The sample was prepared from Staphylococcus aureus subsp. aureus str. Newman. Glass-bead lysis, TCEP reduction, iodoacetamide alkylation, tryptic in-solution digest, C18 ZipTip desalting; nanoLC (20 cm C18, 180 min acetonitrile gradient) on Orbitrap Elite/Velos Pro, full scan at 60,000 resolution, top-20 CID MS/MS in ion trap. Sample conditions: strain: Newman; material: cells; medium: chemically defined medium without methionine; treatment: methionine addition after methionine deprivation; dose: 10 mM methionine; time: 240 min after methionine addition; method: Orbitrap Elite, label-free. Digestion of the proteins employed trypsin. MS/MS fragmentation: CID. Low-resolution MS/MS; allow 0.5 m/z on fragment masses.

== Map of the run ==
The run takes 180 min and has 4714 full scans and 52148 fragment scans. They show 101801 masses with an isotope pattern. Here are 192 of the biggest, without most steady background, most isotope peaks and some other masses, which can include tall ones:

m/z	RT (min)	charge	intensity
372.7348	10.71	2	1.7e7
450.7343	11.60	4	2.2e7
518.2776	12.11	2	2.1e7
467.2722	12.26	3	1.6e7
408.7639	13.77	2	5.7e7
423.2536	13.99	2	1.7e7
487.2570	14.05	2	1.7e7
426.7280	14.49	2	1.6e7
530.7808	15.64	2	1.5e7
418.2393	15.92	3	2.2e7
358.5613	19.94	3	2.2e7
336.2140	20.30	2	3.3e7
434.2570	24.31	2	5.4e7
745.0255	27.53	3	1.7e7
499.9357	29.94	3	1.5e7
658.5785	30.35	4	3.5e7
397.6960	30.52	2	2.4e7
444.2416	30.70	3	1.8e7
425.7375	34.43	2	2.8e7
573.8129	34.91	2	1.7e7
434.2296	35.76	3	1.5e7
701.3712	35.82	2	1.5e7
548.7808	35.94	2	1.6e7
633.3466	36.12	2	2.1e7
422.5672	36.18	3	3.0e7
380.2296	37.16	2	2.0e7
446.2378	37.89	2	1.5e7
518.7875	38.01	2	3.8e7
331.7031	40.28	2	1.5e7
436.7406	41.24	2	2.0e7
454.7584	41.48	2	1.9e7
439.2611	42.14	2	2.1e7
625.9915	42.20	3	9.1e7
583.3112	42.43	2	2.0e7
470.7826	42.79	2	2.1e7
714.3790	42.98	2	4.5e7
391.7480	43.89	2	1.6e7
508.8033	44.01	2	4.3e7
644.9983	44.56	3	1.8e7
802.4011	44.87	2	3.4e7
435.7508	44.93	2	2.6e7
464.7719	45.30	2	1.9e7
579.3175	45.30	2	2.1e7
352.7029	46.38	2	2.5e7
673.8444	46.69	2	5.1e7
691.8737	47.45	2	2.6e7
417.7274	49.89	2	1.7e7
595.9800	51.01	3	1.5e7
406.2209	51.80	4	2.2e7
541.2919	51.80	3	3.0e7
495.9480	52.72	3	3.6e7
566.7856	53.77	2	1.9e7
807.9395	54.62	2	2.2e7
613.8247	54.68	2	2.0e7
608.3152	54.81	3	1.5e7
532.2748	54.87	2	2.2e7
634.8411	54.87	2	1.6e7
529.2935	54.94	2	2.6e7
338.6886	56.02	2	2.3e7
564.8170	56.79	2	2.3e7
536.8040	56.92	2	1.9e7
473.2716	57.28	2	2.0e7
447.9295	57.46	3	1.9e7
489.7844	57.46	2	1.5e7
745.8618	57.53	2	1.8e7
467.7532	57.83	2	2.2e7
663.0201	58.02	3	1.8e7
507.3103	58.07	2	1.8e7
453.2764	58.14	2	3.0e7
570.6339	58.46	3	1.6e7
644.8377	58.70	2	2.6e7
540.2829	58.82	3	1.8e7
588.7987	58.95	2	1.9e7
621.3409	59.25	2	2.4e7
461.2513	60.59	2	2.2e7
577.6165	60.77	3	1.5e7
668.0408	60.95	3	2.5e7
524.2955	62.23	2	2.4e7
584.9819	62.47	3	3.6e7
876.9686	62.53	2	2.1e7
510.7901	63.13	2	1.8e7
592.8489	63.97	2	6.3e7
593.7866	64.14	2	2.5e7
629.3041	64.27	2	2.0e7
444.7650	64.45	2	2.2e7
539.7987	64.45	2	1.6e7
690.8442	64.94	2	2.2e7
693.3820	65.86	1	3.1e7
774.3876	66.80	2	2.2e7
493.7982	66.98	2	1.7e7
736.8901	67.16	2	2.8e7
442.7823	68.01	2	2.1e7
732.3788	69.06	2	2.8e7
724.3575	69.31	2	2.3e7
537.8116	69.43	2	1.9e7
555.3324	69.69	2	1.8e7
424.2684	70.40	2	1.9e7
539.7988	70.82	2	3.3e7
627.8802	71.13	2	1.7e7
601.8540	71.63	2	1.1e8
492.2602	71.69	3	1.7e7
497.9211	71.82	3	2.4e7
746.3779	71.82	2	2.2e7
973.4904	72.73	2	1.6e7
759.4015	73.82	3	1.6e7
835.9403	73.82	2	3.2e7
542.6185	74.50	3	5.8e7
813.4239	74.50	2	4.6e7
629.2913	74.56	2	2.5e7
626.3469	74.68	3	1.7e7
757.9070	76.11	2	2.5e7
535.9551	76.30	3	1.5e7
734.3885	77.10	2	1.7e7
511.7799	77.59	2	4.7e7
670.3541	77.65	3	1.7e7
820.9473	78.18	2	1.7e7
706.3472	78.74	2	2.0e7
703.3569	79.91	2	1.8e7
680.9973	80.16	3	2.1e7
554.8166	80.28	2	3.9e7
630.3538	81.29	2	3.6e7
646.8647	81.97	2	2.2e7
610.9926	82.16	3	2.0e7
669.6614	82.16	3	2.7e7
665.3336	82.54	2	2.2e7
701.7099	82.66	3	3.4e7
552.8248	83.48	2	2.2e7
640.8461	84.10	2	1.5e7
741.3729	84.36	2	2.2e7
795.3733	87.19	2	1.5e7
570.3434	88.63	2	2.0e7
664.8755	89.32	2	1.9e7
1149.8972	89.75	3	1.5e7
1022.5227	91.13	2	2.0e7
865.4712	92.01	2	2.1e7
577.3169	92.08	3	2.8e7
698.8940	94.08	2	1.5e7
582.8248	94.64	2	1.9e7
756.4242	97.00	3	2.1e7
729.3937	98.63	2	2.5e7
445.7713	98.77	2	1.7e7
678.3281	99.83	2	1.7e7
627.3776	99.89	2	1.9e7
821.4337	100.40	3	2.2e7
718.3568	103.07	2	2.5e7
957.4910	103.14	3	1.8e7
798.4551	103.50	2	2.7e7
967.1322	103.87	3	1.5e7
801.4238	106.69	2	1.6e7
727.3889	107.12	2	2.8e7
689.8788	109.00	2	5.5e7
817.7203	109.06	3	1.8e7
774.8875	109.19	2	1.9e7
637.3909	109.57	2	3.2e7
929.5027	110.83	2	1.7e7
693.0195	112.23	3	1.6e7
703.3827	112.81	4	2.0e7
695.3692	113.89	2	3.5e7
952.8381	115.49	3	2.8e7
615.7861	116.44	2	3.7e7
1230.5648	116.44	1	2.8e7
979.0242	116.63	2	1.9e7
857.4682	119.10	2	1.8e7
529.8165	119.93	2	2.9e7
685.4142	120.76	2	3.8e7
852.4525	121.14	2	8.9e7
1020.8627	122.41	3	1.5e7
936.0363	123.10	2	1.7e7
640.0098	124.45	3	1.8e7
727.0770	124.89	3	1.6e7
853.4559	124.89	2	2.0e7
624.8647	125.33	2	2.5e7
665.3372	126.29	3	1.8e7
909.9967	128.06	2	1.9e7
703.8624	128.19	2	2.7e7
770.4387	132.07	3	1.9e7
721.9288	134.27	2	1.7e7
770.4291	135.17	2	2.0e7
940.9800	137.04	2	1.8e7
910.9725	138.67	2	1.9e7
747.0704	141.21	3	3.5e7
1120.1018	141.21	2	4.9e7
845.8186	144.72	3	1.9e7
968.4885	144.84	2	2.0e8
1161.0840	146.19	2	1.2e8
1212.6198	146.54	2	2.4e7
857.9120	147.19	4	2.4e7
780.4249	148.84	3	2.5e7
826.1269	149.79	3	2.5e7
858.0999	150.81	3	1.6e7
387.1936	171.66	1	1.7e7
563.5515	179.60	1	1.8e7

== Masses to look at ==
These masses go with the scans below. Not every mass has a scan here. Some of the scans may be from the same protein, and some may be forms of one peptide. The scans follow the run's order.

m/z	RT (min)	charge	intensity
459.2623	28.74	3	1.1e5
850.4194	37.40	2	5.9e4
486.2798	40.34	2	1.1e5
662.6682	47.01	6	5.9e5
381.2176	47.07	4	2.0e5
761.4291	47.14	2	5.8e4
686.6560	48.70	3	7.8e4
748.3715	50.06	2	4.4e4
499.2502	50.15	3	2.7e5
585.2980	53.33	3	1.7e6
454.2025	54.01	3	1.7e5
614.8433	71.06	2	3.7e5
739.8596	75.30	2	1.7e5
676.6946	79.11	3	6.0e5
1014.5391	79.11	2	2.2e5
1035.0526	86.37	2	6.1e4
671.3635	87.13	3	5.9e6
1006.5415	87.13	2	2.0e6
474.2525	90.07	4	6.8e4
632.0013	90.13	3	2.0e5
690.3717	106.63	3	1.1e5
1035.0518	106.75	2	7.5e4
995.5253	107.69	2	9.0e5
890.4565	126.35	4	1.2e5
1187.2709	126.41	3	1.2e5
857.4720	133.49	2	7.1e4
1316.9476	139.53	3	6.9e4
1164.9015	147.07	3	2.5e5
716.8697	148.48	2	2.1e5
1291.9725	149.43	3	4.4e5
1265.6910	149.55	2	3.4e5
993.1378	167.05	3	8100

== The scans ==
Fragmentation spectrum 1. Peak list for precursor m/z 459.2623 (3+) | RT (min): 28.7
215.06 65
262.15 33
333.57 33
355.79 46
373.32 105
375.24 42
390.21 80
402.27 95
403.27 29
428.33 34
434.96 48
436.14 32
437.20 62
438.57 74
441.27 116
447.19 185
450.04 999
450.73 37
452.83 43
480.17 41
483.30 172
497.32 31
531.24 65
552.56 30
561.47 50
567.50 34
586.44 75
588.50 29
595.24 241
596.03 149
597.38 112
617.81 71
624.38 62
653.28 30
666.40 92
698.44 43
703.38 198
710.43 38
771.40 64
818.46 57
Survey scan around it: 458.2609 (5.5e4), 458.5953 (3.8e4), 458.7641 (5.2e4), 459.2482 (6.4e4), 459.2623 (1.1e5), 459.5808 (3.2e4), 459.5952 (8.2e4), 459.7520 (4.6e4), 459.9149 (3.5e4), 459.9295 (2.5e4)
Best candidate: AHGVTTVLNPAPAK (prob. 0.90)
From: Ribokinase (rbsK, A0A0H3KDR5)
Labelled peaks:
483.30 → y(5)
597.38 → y(6)
710.43 → y(7)
355.79 → y(7)^2+
567.50 → b(6)
666.40 → b(7)
390.21 → b(8)^2+

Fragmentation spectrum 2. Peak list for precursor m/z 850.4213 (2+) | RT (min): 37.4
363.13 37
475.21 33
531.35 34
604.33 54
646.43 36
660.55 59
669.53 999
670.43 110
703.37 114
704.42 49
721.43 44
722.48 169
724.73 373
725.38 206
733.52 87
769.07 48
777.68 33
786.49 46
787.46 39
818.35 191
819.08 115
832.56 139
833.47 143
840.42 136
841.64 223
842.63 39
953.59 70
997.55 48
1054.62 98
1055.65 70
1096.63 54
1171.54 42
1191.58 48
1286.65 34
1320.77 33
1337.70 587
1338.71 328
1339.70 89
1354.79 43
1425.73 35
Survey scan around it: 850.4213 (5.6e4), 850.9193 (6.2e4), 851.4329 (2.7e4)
Best candidate: YAQPGETLHVEEAQK (prob. 0.99)
From: Ribokinase (rbsK, A0A0H3KDR5)
Labelled peaks:
475.21 → y(4)
604.33 → y(5)
703.37 → y(6)
840.42 → y(7)
953.59 → y(8)
1054.62 → y(9)
1337.70 → y(12)
669.53 → y(12)^2+
733.52 → y(13)^2+
769.07 → y(14)^2+
363.13 → b(3)
646.43 → b(6)
997.55 → b(9)
1096.63 → b(10)
1354.79 → b(12)
1425.73 → b(13)
1320.77 → y(12)-NH3
660.55 → y(12)-H2O^2+
724.73 → y(13)-H2O^2+
832.56 → a(8)
841.64 → p-H2O^2+
704.42 → y(6) isotope
1055.65 → y(9) isotope
1338.71 → y(12) isotope

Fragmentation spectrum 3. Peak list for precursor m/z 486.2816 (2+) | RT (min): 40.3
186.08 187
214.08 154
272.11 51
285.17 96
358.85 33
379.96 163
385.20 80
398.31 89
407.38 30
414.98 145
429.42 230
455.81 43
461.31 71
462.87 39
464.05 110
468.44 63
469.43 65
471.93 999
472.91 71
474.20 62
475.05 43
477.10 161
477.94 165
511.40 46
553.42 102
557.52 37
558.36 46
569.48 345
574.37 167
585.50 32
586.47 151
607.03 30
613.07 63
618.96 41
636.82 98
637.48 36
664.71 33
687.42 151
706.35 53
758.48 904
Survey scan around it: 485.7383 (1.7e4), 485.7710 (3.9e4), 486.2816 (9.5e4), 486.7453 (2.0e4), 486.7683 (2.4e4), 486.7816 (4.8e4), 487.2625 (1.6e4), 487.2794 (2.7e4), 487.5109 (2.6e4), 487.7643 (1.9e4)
Best candidate: NVALLNEAK (prob. 0.99)
From: Uncharacterized protein (NWMN_0795, A0A0H3KBP9)
Labelled peaks:
461.31 → y(4)
574.37 → y(5)
687.42 → y(6)
758.48 → y(7)
379.96 → y(7)^2+
429.42 → y(8)^2+
214.08 → b(2)
285.17 → b(3)
398.31 → b(4)
511.40 → b(5)
186.08 → a(2)

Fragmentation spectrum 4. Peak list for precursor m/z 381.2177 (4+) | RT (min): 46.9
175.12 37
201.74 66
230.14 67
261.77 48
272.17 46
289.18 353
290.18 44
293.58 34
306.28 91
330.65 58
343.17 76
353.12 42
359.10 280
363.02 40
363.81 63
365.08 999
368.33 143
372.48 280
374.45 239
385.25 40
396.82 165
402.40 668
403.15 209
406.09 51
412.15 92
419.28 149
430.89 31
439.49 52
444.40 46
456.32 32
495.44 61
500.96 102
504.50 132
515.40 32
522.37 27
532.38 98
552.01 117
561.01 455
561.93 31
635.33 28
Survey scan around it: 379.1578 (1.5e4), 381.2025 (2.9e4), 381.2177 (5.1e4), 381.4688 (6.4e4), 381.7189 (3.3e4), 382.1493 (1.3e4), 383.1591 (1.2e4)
Best candidate: RLDHLKDELLNR (prob. 0.99)
From: Fructosamine kinase family protein (NWMN_2487, A0A0H3KF91)
Labelled peaks:
175.12 → y(1)
289.18 → y(2)
402.40 → y(3)
515.40 → y(4)
500.96 → y(8)^2+
522.37 → b(4)
635.33 → b(5)
504.50 → b(8)^2+
561.01 → b(9)^2+
412.15 → b(10)^3+
272.17 → y(2)-NH3
552.01 → b(9)-H2O^2+
368.33 → b(3)-NH3 or b(9)-H2O^3+

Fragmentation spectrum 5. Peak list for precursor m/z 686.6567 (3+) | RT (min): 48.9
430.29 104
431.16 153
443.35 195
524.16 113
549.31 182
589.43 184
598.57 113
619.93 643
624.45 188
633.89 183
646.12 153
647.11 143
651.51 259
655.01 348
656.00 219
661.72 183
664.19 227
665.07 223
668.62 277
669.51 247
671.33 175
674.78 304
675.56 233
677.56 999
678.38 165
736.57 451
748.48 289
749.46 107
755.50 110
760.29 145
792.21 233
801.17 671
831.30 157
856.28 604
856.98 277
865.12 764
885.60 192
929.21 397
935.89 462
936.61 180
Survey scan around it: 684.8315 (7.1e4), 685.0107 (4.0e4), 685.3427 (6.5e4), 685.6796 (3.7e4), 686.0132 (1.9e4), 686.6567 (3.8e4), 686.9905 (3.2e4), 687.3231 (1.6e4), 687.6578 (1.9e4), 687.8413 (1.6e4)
Best candidate: SNKQEYMYEHAQGLGFR (prob. 0.99)
From: Uncharacterized protein (NWMN_0795, A0A0H3KBP9)
Labelled peaks:
549.31 → y(5)
677.56 → y(6)
748.48 → y(7)
885.60 → y(8)
443.35 → y(8)^2+
589.43 → y(10)^2+
655.01 → y(11)^2+
736.57 → y(12)^2+
801.17 → y(13)^2+
865.12 → y(14)^2+
929.21 → y(15)^2+
619.93 → y(15)^3+
755.50 → b(12)^2+
678.38 → y(6) isotope
749.46 → y(7) isotope

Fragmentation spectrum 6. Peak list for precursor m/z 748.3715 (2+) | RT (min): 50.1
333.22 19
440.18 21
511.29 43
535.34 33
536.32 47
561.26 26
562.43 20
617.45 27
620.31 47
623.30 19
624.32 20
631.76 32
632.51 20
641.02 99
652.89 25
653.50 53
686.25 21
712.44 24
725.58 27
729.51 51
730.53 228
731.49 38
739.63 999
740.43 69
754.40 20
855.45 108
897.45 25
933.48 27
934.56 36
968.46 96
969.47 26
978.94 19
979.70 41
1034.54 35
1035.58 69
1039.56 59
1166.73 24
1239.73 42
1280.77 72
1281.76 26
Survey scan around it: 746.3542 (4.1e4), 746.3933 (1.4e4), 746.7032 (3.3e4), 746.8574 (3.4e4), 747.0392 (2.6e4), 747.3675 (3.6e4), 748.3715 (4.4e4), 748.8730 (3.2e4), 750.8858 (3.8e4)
Best candidate: QQSLAITHC[Carbamidomethyl]YFK (prob. 0.99)
From: Carboxylic ester hydrolase (NWMN_2350, A0A0H3KAD5)
Labelled peaks:
617.45 → y(4)
754.40 → y(5)
855.45 → y(6)
968.46 → y(7)
1239.73 → y(10)
620.31 → y(10)^2+
511.29 → b(5)-NH3
624.32 → b(6)-NH3
725.58 → b(7)-NH3
739.63 → p-H2O^2+
969.47 → y(7) isotope

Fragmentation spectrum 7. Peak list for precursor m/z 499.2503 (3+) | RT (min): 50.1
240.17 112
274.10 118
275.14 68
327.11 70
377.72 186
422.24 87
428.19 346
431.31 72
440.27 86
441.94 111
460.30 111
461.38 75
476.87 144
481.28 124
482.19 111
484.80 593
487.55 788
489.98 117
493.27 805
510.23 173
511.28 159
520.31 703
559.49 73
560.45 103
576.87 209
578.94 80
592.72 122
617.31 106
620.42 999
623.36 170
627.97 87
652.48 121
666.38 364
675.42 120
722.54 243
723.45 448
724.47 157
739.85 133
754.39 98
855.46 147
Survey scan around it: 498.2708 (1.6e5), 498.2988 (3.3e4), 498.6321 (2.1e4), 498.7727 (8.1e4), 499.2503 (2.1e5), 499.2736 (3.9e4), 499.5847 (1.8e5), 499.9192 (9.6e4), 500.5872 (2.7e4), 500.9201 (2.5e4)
The same neutral mass as scan 6, in a different charge state and at about the same time. Recurring here: that scan's y(4), y(5), y(6) and y(10)^2+.
Best candidate: QQSLAITHC[Carbamidomethyl]YFK (prob. 0.99)
From: Carboxylic ester hydrolase (NWMN_2350, A0A0H3KAD5)
Labelled peaks:
617.31 → y(4)
754.39 → y(5)
377.72 → y(5)^2+
855.46 → y(6)
428.19 → y(6)^2+
484.80 → y(7)^2+
576.87 → y(9)^2+
620.42 → y(10)^2+
240.17 → b(2)-NH3
327.11 → b(3)-NH3
510.23 → b(5)-H2O
623.36 → b(6)-H2O
431.31 → b(8)-H2O^2+
666.38 → b(11)-H2O^2+
520.31 → y(8)^2+ or b(9)^2+
675.42 → b(11)^2+ or y(11)-H2O^2+
493.27 → p-H2O^3+

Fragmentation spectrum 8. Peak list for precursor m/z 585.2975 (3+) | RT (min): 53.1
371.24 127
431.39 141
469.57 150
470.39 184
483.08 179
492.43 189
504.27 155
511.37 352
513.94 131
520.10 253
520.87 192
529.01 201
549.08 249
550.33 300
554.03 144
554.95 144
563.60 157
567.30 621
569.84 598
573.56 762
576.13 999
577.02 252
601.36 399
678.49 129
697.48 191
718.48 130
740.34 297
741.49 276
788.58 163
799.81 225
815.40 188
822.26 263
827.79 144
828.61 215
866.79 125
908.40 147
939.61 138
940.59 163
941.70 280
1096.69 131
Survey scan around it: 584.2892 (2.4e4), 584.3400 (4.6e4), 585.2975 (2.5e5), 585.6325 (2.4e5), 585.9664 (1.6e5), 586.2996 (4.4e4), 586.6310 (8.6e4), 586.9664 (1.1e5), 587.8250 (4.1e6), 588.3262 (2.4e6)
Best candidate: no reliable match

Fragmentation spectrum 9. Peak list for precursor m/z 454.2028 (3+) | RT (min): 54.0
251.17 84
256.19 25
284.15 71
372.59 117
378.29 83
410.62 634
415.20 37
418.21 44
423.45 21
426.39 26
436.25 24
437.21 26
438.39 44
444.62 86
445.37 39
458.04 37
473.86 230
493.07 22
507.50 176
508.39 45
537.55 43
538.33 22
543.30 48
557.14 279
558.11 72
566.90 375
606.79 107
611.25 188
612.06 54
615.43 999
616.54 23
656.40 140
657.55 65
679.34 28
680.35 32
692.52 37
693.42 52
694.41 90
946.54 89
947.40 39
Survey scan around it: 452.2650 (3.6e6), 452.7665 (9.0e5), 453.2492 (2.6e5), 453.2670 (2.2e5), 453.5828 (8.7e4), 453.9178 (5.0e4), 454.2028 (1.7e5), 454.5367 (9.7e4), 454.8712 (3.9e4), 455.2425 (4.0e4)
Best candidate: MPWPMYHNER (prob. 0.90)
From: Carboxylic ester hydrolase (NWMN_2350, A0A0H3KAD5)
Labelled peaks:
418.21 → y(3)
946.54 → y(7)
473.86 → y(7)^2+
566.90 → y(8)^2+
378.29 → y(8)^3+
615.43 → y(9)^2+
410.62 → y(9)^3+
415.20 → b(3)
947.40 → y(7) isotope

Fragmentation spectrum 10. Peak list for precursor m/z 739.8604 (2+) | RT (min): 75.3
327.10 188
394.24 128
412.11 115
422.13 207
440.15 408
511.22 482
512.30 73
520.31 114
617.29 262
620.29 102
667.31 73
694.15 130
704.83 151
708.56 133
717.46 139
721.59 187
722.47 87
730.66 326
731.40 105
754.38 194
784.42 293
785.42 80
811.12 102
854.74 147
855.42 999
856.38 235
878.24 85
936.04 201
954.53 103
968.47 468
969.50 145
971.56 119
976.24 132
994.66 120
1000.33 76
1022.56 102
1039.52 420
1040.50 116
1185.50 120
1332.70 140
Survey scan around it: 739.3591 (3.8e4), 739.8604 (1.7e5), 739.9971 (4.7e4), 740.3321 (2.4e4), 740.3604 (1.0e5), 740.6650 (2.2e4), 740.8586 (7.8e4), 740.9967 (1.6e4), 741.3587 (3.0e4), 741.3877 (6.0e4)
Relative to scan 6, the neutral mass is about 17.02 Da lighter. The peaks in common include scan 6's y(4), y(5), y(6), y(7) and y(10)^2+.
Best candidate: [Gln->pyro-Glu]-QQSLAITHC[Carbamidomethyl]YFK (prob. 0.99)
From: Carboxylic ester hydrolase (NWMN_2350, A0A0H3KAD5)
Labelled peaks:
617.29 → y(4)
754.38 → y(5)
855.42 → y(6)
968.47 → y(7)
1039.52 → y(8)
520.31 → y(8)^2+
620.29 → y(10)^2+
327.10 → b(3)
440.15 → b(4)
511.22 → b(5)
1022.56 → b(9)
1185.50 → b(10)
1332.70 → b(11)
422.13 → b(4)-H2O
730.66 → p-H2O^2+
512.30 → b(5) isotope
856.38 → y(6) isotope
969.50 → y(7) isotope
1040.50 → y(8) isotope

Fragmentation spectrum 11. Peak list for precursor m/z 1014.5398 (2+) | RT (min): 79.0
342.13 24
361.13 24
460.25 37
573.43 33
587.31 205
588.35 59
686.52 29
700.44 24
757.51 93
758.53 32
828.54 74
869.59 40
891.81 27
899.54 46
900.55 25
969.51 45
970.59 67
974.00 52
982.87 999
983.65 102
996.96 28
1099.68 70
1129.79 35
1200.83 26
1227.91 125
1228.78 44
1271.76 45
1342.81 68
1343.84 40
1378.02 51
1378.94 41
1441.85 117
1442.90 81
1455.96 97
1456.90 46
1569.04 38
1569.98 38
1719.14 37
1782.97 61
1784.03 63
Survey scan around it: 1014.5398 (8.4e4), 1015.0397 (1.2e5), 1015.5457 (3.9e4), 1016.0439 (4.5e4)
Best candidate: M[Oxidation]VNVILDKEAAAGLPEDVK (prob. 0.99)
From: Uncharacterized protein (NWMN_1746, A0A0H3KHB9)
Labelled peaks:
587.31 → y(5)
700.44 → y(6)
757.51 → y(7)
828.54 → y(8)
899.54 → y(9)
970.59 → y(10)
1099.68 → y(11)
1227.91 → y(12)
1342.81 → y(13)
1455.96 → y(14)
1569.04 → y(15)
891.81 → y(17)^2+
460.25 → b(4)
573.43 → b(5)
686.52 → b(6)
1129.79 → b(10)
1200.83 → b(11)
1271.76 → b(12)
1441.85 → b(14)
1782.97 → b(17)
588.35 → y(5) isotope
758.53 → y(7) isotope
900.55 → y(9) isotope
1228.78 → y(12) isotope
1343.84 → y(13) isotope
1442.90 → b(14) isotope
1456.90 → y(14) isotope
1569.98 → y(15) isotope
1784.03 → b(17) isotope

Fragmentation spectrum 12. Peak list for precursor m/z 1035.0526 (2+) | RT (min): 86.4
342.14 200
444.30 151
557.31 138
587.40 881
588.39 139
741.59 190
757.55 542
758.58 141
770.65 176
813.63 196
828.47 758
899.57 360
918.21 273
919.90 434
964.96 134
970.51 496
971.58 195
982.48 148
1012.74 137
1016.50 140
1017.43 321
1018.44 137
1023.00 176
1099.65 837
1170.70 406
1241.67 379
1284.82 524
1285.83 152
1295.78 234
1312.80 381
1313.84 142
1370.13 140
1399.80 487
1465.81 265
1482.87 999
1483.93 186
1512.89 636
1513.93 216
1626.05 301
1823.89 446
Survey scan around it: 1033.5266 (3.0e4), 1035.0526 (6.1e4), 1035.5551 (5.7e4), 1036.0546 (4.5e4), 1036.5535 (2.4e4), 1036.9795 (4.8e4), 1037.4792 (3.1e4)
Relative to scan 11, the neutral mass is about 41.03 Da heavier. Recurring here: scan 11's y(5), y(7), y(8), y(9), y(10) and y(11). Moved by the same mass: scan 11's b(10) to 1170.70, b(11) to 1241.67, b(12) to 1312.80, b(14) to 1482.87, b(17) to 1823.89.
Best candidate: MVNVILDK[Carbamidomethyl]EAAAGLPEDVK (prob. 0.50); alternatively MVNVILDKE[Carbamidomethyl]AAAGLPEDVK (prob. 0.20)
Too few site-determining ions to place the modification firmly.
From: Uncharacterized protein (NWMN_1746, A0A0H3KHB9), if the peptide is right
Labelled peaks, taking the likeliest candidate:
587.40 → y(5)
757.55 → y(7)
828.47 → y(8)
899.57 → y(9)
970.51 → y(10)
1099.65 → y(11)
1284.82 → y(12)
1399.80 → y(13)
1512.89 → y(14)
1626.05 → y(15)
813.63 → y(15)^2+
919.90 → y(17)^2+
444.30 → b(4)
557.31 → b(5)
1170.70 → b(10)
1241.67 → b(11)
1312.80 → b(12)
1482.87 → b(14)
1823.89 → b(17)
1295.78 → b(12)-NH3
1465.81 → b(14)-NH3
588.39 → y(5) isotope
758.58 → y(7) isotope
971.58 → y(10) isotope
1285.83 → y(12) isotope
1313.84 → b(12) isotope
1483.93 → b(14) isotope
1513.93 → y(14) isotope

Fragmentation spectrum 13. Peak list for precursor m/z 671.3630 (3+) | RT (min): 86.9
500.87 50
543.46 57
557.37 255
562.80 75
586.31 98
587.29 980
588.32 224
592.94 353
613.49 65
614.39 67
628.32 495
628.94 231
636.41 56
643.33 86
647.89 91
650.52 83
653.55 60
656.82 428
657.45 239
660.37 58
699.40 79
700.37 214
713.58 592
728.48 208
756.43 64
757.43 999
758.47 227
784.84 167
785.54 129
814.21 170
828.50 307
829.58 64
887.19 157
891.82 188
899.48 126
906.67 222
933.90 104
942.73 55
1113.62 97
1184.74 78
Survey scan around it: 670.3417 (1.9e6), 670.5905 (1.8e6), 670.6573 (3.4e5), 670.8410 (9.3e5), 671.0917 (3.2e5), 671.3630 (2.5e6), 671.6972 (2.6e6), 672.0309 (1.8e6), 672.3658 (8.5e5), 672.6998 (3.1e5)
Against scan 11, the neutral mass is about 16.00 Da lighter. The peaks in common include scan 11's y(5), y(6), y(7), y(8), y(9) and y(17)^2+. Shifted by that mass: that scan's b(10) to 1113.62, b(11) to 1184.74.
Best candidate: MVNVILDKEAAAGLPEDVK (prob. 0.99)
From: Uncharacterized protein (NWMN_1746, A0A0H3KHB9)
Labelled peaks:
587.29 → y(5)
700.37 → y(6)
757.43 → y(7)
828.50 → y(8)
899.48 → y(9)
614.39 → y(12)^2+
728.48 → y(14)^2+
784.84 → y(15)^2+
891.82 → y(17)^2+
1113.62 → b(10)
1184.74 → b(11)
592.94 → b(11)^2+
628.32 → b(12)^2+
656.82 → b(13)^2+
713.58 → b(14)^2+
933.90 → b(18)^2+
647.89 → b(13)-H2O^2+
557.37 → b(5) or b(10)^2+
588.32 → y(5) isotope
758.47 → y(7) isotope
829.58 → y(8) isotope

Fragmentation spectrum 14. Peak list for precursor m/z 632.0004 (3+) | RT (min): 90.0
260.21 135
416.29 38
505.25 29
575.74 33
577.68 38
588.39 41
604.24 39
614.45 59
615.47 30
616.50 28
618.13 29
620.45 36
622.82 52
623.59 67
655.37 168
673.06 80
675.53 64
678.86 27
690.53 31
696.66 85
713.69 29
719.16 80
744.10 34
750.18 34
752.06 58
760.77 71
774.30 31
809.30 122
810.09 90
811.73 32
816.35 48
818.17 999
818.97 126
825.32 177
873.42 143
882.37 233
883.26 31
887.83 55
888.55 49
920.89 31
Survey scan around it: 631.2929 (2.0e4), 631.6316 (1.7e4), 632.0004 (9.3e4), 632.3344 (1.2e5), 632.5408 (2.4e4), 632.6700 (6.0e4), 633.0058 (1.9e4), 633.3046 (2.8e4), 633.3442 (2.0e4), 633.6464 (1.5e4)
Best candidate: MNEQWLEHLPLKDIK (prob. 0.99)
From: Fructosamine kinase family protein (NWMN_2487, A0A0H3KF91)
Labelled peaks:
260.21 → y(2)
825.32 → y(13)^2+
882.37 → y(14)^2+
818.17 → b(13)^2+
696.66 → y(11)^2+ or b(11)^2+
809.30 → b(13)-H2O^2+ or b(13)-NH3^2+
873.42 → y(14)-NH3^2+ or y(14)-H2O^2+

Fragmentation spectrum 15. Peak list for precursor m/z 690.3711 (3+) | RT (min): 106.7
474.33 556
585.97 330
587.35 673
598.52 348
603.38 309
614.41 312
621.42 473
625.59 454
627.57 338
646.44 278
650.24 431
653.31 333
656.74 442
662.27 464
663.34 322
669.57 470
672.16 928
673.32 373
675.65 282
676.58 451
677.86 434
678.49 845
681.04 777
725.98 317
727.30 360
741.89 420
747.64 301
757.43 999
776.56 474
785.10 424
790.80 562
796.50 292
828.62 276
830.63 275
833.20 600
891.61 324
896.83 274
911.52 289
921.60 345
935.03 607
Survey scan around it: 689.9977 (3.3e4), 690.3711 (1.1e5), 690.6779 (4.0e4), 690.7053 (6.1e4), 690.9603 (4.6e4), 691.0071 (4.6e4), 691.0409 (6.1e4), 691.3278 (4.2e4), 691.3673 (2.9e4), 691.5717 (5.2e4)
Relative to scan 13, this peptide measures about 57.02 Da heavier. The peaks in common include scan 13's y(5), y(7), y(8), y(15)^2+ and y(17)^2+. Moved by the same mass, divided by the ion's charge: scan 13's b(11)^2+ to 621.42, b(14)^2+ to 741.89.
Best candidate: [Carbamidomethyl]-MVNVILDKEAAAGLPEDVK (prob. 0.60); alternatively M[Carbamidomethyl]VNVILDKEAAAGLPEDVK (prob. 0.05)
Too few site-determining ions to place the modification firmly.
From: Uncharacterized protein (NWMN_1746, A0A0H3KHB9), if the peptide is right
Labelled peaks, taking the likeliest candidate:
587.35 → y(5)
757.43 → y(7)
828.62 → y(8)
672.16 → y(13)^2+
785.10 → y(15)^2+
891.61 → y(17)^2+
727.30 → b(6)
585.97 → b(10)^2+
621.42 → b(11)^2+
741.89 → b(14)^2+
790.80 → b(15)^2+
614.41 → b(5) or y(12)^2+

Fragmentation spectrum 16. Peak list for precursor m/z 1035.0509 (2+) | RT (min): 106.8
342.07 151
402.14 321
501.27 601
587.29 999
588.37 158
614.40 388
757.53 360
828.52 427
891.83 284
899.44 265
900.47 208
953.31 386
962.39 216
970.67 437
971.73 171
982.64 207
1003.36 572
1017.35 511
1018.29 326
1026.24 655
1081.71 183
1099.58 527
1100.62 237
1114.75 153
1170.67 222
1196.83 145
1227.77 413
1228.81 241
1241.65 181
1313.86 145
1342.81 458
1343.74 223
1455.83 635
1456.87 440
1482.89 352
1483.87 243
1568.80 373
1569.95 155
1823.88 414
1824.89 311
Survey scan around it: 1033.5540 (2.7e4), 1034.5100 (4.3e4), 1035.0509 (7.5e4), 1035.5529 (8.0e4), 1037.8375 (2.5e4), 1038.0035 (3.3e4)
Compared with scan 13, the neutral mass is about 57.02 Da heavier. The peaks in common include that scan's y(5), y(7), y(8), y(9) and y(17)^2+. Moved by the same mass, divided by the ion's charge: scan 13's b(10) to 1170.67, b(11) to 1241.65, b(18)^2+ to 962.39.
Best candidate: [Carbamidomethyl]-MVNVILDKEAAAGLPEDVK (prob. 0.70)
From: Uncharacterized protein (NWMN_1746, A0A0H3KHB9), if the peptide is right
Labelled peaks:
587.29 → y(5)
757.53 → y(7)
828.52 → y(8)
899.44 → y(9)
1099.58 → y(11)
1227.77 → y(12)
1342.81 → y(13)
1455.83 → y(14)
1568.80 → y(15)
891.83 → y(17)^2+
402.14 → b(3)
501.27 → b(4)
614.40 → b(5)
1170.67 → b(10)
1241.65 → b(11)
1482.89 → b(14)
1823.88 → b(17)
962.39 → b(18)^2+
970.67 → y(10) or b(8)
1081.71 → b(9)-H2O or y(11)-H2O
1026.24 → p-H2O^2+
588.37 → y(5) isotope
1100.62 → y(11) isotope
1228.81 → y(12) isotope
1343.74 → y(13) isotope
1456.87 → y(14) isotope
1483.87 → b(14) isotope
1569.95 → y(15) isotope
1824.89 → b(17) isotope

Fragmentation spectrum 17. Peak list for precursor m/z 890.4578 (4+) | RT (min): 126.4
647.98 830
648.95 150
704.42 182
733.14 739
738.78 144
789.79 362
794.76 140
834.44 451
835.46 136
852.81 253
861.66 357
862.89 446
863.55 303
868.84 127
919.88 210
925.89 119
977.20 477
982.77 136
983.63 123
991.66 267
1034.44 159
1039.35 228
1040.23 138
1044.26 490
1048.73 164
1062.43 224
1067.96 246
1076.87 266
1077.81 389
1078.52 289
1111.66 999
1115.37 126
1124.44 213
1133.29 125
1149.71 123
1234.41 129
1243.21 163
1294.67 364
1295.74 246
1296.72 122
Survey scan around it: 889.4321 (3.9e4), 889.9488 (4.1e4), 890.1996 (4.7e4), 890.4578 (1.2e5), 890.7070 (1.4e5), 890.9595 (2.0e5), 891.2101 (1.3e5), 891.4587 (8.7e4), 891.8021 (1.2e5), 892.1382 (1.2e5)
Best candidate: INTTGGQIHGITQDGLDIFLGIPYAEPPVHDNR (prob. 0.99)
From: Carboxylic ester hydrolase (NWMN_2350, A0A0H3KAD5)
Labelled peaks:
834.44 → y(7)
1034.44 → y(9)
1294.67 → y(11)
647.98 → y(11)^2+
704.42 → y(12)^2+
733.14 → y(13)^2+
862.89 → y(15)^2+
977.20 → y(17)^2+
1062.43 → y(19)^2+
1234.41 → y(22)^2+
1044.26 → y(29)^3+
1077.81 → y(30)^3+
1111.66 → y(31)^3+
861.66 → b(17)^2+
991.66 → b(19)^2+
1076.87 → b(21)^2+
1133.29 → b(22)^2+
789.79 → y(21)^3+ or y(14)^2+
835.46 → y(7) isotope
1295.74 → y(11) isotope

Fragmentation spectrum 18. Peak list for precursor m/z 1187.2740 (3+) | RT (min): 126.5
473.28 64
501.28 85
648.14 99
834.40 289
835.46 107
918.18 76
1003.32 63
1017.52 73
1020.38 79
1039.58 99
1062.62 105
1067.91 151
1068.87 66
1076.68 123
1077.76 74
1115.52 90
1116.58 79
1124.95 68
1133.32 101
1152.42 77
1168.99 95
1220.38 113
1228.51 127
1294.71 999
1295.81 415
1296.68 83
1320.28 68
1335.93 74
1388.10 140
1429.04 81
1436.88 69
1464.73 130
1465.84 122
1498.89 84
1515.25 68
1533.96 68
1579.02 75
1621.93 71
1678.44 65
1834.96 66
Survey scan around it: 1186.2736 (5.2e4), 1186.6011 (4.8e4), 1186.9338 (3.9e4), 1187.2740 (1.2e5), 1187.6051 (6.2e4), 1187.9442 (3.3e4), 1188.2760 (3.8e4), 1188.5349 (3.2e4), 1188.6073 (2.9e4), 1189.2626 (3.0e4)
Best candidate: INTTGGQIHGITQDGLDIFLGIPYAEPPVHDNR at M+1 (prob. 0.55)
From: Carboxylic ester hydrolase (NWMN_2350, A0A0H3KAD5), if the peptide is right
Labelled peaks:
834.40 → y(7)
1294.71 → y(11)
648.14 → y(11)^2+
1464.73 → y(13)
1388.10 → y(25)^2+
1436.88 → b(14)
1834.96 → b(18)
918.18 → b(18)^2+
1076.68 → b(21)^2+
1133.32 → b(22)^2+
1017.52 → y(9)-NH3
1067.91 → b(21)-H2O^2+ or b(21)-NH3^2+
835.46 → y(7) isotope
1295.81 → y(11) isotope
1465.84 → y(13) isotope

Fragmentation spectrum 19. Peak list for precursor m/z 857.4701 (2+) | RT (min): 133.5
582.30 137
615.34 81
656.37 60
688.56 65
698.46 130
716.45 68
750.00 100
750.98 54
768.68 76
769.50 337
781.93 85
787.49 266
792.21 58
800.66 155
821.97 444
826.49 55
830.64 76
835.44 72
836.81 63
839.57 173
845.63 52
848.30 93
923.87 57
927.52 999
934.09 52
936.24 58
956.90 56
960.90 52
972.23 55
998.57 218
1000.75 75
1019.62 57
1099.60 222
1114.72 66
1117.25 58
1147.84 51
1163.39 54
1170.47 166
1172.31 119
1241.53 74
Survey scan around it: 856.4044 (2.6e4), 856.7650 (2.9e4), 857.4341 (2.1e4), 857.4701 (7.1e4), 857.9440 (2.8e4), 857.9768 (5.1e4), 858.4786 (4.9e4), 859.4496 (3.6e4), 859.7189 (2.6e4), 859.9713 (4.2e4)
Best candidate: ILFVAATAPFTPFYR (prob. 0.99)
From: Uncharacterized protein (NWMN_0795, A0A0H3KBP9)
Labelled peaks:
582.30 → y(4)
927.52 → y(7)
998.57 → y(8)
1099.60 → y(9)
1170.47 → y(10)
615.34 → b(6)
716.45 → b(7)
787.49 → b(8)
698.46 → b(7)-H2O
769.50 → b(8)-H2O
1114.72 → b(11)-H2O
848.30 → p-H2O^2+

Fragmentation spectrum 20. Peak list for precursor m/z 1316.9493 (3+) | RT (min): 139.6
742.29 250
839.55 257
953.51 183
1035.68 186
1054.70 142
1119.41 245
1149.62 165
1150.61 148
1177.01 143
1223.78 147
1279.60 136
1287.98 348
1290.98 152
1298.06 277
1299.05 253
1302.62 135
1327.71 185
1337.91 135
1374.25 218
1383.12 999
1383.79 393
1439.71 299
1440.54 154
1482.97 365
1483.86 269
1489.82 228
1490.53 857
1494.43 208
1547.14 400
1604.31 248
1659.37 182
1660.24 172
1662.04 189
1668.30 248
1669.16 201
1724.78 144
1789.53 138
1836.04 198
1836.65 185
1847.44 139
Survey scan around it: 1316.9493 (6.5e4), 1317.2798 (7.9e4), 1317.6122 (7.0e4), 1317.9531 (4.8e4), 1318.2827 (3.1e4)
Best candidate: QQDELQDITLLGNQDNTYNFDYRPDVLESFDN[Deamidated]K (prob. 0.25); alternatively QQDELQDITLLGNQDNTYN[Deamidated]FDYRPDVLESFDNK (prob. 0.25); alternatively QQDELQDITLLGNQDN[Deamidated]TYNFDYRPDVLESFDNK (prob. 0.20)
Too few site-determining ions to place the modification firmly.
From: NADPH-dependent 7-cyano-7-deazaguanine reductase (queF, A6QF37), if the peptide is right
Labelled peaks, taking the likeliest candidate:
1177.01 → y(19)^2+
1383.12 → y(23)^2+
1439.71 → y(24)^2+
1490.53 → y(25)^2+
1547.14 → y(26)^2+
1604.31 → y(27)^2+
1668.30 → y(28)^2+
1724.78 → y(29)^2+
1789.53 → y(30)^2+
1374.25 → y(23)-H2O^2+
1659.37 → y(28)-H2O^2+
839.55 → b(7)-H2O
953.51 → b(8)-NH3
1337.91 → b(12)-NH3
742.29 → b(6) or y(12)^2+
1298.06 → y(21)^2+ or b(11)

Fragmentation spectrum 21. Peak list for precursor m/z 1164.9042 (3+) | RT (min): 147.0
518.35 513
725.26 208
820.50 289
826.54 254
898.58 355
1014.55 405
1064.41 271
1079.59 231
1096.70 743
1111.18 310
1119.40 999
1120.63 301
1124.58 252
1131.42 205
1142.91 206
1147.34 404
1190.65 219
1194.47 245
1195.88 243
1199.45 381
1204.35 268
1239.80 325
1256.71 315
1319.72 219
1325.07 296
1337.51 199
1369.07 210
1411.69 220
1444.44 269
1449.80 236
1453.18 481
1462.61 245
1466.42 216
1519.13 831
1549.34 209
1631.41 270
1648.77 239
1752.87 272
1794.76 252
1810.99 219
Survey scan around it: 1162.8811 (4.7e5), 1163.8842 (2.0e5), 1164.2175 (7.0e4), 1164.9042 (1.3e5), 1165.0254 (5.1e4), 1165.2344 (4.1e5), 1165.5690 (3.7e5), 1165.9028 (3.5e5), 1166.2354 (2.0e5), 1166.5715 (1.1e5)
Best candidate: FNC[Carbamidomethyl]PEFTSLC[Carbamidomethyl]PITGQPDFATIYISYIPNVK (prob. 0.60)
From: NADPH-dependent 7-cyano-7-deazaguanine reductase (queF, A6QF37), if the peptide is right
Labelled peaks:
820.50 → y(7)
1096.70 → y(9)
1119.40 → y(20)^2+
1256.71 → b(10)
1752.87 → b(15)
1142.91 → b(20)^2+
1337.51 → b(23)^2+
1462.61 → b(25)^2+
1519.13 → b(26)^2+
1453.18 → b(25)-H2O^2+
1079.59 → b(9)-NH3 or y(9)-NH3
1199.45 → y(21)^2+ or b(21)^2+

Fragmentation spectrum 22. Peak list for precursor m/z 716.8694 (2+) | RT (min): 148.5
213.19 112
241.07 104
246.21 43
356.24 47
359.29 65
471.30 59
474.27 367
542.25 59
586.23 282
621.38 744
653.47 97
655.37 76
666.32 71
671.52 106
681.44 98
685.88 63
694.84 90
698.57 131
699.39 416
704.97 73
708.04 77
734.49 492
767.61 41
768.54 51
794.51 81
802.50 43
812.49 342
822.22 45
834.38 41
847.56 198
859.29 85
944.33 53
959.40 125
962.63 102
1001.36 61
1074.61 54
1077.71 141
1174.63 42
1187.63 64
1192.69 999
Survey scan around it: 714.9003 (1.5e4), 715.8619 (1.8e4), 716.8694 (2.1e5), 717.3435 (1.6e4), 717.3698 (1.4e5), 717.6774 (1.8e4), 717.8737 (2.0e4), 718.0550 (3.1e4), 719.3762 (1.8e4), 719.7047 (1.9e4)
Best candidate: no peptide assigned

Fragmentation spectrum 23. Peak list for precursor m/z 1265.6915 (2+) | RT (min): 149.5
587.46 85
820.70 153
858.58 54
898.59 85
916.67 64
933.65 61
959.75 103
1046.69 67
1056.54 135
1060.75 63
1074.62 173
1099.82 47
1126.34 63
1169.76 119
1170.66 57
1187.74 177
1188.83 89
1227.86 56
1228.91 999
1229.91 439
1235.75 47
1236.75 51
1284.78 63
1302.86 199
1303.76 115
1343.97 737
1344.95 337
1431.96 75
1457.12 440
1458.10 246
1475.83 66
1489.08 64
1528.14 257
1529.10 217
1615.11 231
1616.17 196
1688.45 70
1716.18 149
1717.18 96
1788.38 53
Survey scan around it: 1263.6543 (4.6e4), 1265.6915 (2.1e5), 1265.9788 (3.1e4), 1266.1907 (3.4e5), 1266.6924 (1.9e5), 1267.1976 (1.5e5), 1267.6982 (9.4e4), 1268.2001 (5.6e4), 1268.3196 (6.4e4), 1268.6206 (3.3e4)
Best candidate: ILLC[Carbamidomethyl]DEATSALDPATTASILTLLK (prob. 0.90)
From: Methionine import ATP-binding protein MetN 1 (metN1, Q99WE1)
Labelled peaks:
959.75 → y(9)
1060.75 → y(10)
1228.91 → y(12)
1343.97 → y(13)
1457.12 → y(14)
1528.14 → y(15)
1615.11 → y(16)
1716.18 → y(17)
916.67 → b(8)
1074.62 → b(10)
1187.74 → b(11)
1302.86 → b(12)
898.59 → b(8)-H2O
1056.54 → b(10)-H2O
1169.76 → b(11)-H2O
1284.78 → b(12)-H2O
1046.69 → a(10)
587.46 → a(5) or y(5)
1170.66 → b(11)-H2O isotope
1188.83 → b(11) isotope
1229.91 → y(12) isotope
1303.76 → b(12) isotope
1344.95 → y(13) isotope
1458.10 → y(14) isotope
1529.10 → y(15) isotope
1616.17 → y(16) isotope
1717.18 → y(17) isotope

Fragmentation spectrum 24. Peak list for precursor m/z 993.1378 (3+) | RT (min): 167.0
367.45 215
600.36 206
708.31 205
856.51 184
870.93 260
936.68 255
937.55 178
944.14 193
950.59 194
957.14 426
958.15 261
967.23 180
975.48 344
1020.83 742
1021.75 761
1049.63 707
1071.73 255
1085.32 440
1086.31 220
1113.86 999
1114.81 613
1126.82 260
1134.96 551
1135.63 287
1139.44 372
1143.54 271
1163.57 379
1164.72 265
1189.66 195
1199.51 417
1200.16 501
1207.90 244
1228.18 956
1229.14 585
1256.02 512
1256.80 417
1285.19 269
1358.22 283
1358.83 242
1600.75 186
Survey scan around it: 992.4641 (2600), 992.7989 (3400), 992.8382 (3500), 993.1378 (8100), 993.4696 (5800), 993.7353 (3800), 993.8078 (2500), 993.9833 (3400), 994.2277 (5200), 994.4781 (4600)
Best candidate: unidentified

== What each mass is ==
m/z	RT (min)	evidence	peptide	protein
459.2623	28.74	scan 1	AHGVTTVLNPAPAK	rbsK
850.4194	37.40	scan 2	YAQPGETLHVEEAQK	rbsK
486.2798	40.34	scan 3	NVALLNEAK	Uncharacterized protein (A0A0H3KBP9)
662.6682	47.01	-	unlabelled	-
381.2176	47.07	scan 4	RLDHLKDELLNR	Fructosamine kinase family protein (A0A0H3KF91)
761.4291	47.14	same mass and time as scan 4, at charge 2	RLDHLKDELLNR	Fructosamine kinase family protein (A0A0H3KF91)
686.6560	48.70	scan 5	SNKQEYMYEHAQGLGFR	Uncharacterized protein (A0A0H3KBP9)
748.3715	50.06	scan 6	QQSLAITHC[Carbamidomethyl]YFK	Carboxylic ester hydrolase (A0A0H3KAD5)
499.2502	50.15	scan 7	QQSLAITHC[Carbamidomethyl]YFK	Carboxylic ester hydrolase (A0A0H3KAD5)
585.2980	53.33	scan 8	unlabelled	-
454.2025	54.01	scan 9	MPWPMYHNER	Carboxylic ester hydrolase (A0A0H3KAD5)
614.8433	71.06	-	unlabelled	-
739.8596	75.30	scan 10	[Gln->pyro-Glu]-QQSLAITHC[Carbamidomethyl]YFK	Carboxylic ester hydrolase (A0A0H3KAD5)
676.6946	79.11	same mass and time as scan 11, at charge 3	M[Oxidation]VNVILDKEAAAGLPEDVK	Uncharacterized protein (A0A0H3KHB9)
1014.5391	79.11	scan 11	M[Oxidation]VNVILDKEAAAGLPEDVK	Uncharacterized protein (A0A0H3KHB9)
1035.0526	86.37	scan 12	MVNVILDK[Carbamidomethyl]EAAAGLPEDVK (uncertain)	Uncharacterized protein (A0A0H3KHB9), if the peptide is right
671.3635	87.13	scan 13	MVNVILDKEAAAGLPEDVK	Uncharacterized protein (A0A0H3KHB9)
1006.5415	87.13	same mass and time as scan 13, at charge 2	MVNVILDKEAAAGLPEDVK	Uncharacterized protein (A0A0H3KHB9)
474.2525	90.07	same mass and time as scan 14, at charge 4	MNEQWLEHLPLKDIK	Fructosamine kinase family protein (A0A0H3KF91)
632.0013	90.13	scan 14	MNEQWLEHLPLKDIK	Fructosamine kinase family protein (A0A0H3KF91)
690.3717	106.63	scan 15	[Carbamidomethyl]-MVNVILDKEAAAGLPEDVK (uncertain)	Uncharacterized protein (A0A0H3KHB9), if the peptide is right
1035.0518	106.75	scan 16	[Carbamidomethyl]-MVNVILDKEAAAGLPEDVK (uncertain)	Uncharacterized protein (A0A0H3KHB9), if the peptide is right
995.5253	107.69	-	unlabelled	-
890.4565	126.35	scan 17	INTTGGQIHGITQDGLDIFLGIPYAEPPVHDNR	Carboxylic ester hydrolase (A0A0H3KAD5)
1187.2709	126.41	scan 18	INTTGGQIHGITQDGLDIFLGIPYAEPPVHDNR at M+1 (uncertain)	Carboxylic ester hydrolase (A0A0H3KAD5), if the peptide is right
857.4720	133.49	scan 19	ILFVAATAPFTPFYR	Uncharacterized protein (A0A0H3KBP9)
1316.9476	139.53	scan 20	QQDELQDITLLGNQDNTYNFDYRPDVLESFDN[Deamidated]K (only a guess)	queF, if the peptide is right
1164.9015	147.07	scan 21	FNC[Carbamidomethyl]PEFTSLC[Carbamidomethyl]PITGQPDFATIYISYIPNVK (uncertain)	queF, if the peptide is right
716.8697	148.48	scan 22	unlabelled	-
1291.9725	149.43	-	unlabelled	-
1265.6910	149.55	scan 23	ILLC[Carbamidomethyl]DEATSALDPATTASILTLLK	metN1
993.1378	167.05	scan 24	unlabelled	-

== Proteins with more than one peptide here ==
- Scans 1 and 2: 2 peptides of Ribokinase (rbsK, A0A0H3KDR5). These scans cover residues 22-36 and 157-170 of its 304 residues.
- Scans 3, 5 and 19: 3 peptides of Uncharacterized protein (NWMN_0795, A0A0H3KBP9). These scans cover residues 60-68, 127-141 and 348-364 of its 439 residues.
- Scans 4 and 14: 2 peptides of Fructosamine kinase family protein (NWMN_2487, A0A0H3KF91). These scans cover residues 1-15 and 145-156 of its 288 residues.
- Scans 6, 7, 9, 10 and 17: 3 peptides of Carboxylic ester hydrolase (NWMN_2350, A0A0H3KAD5). These scans cover residues 3-35, 339-350 and 434-443 of its 450 residues. Scan 18 may belong here too.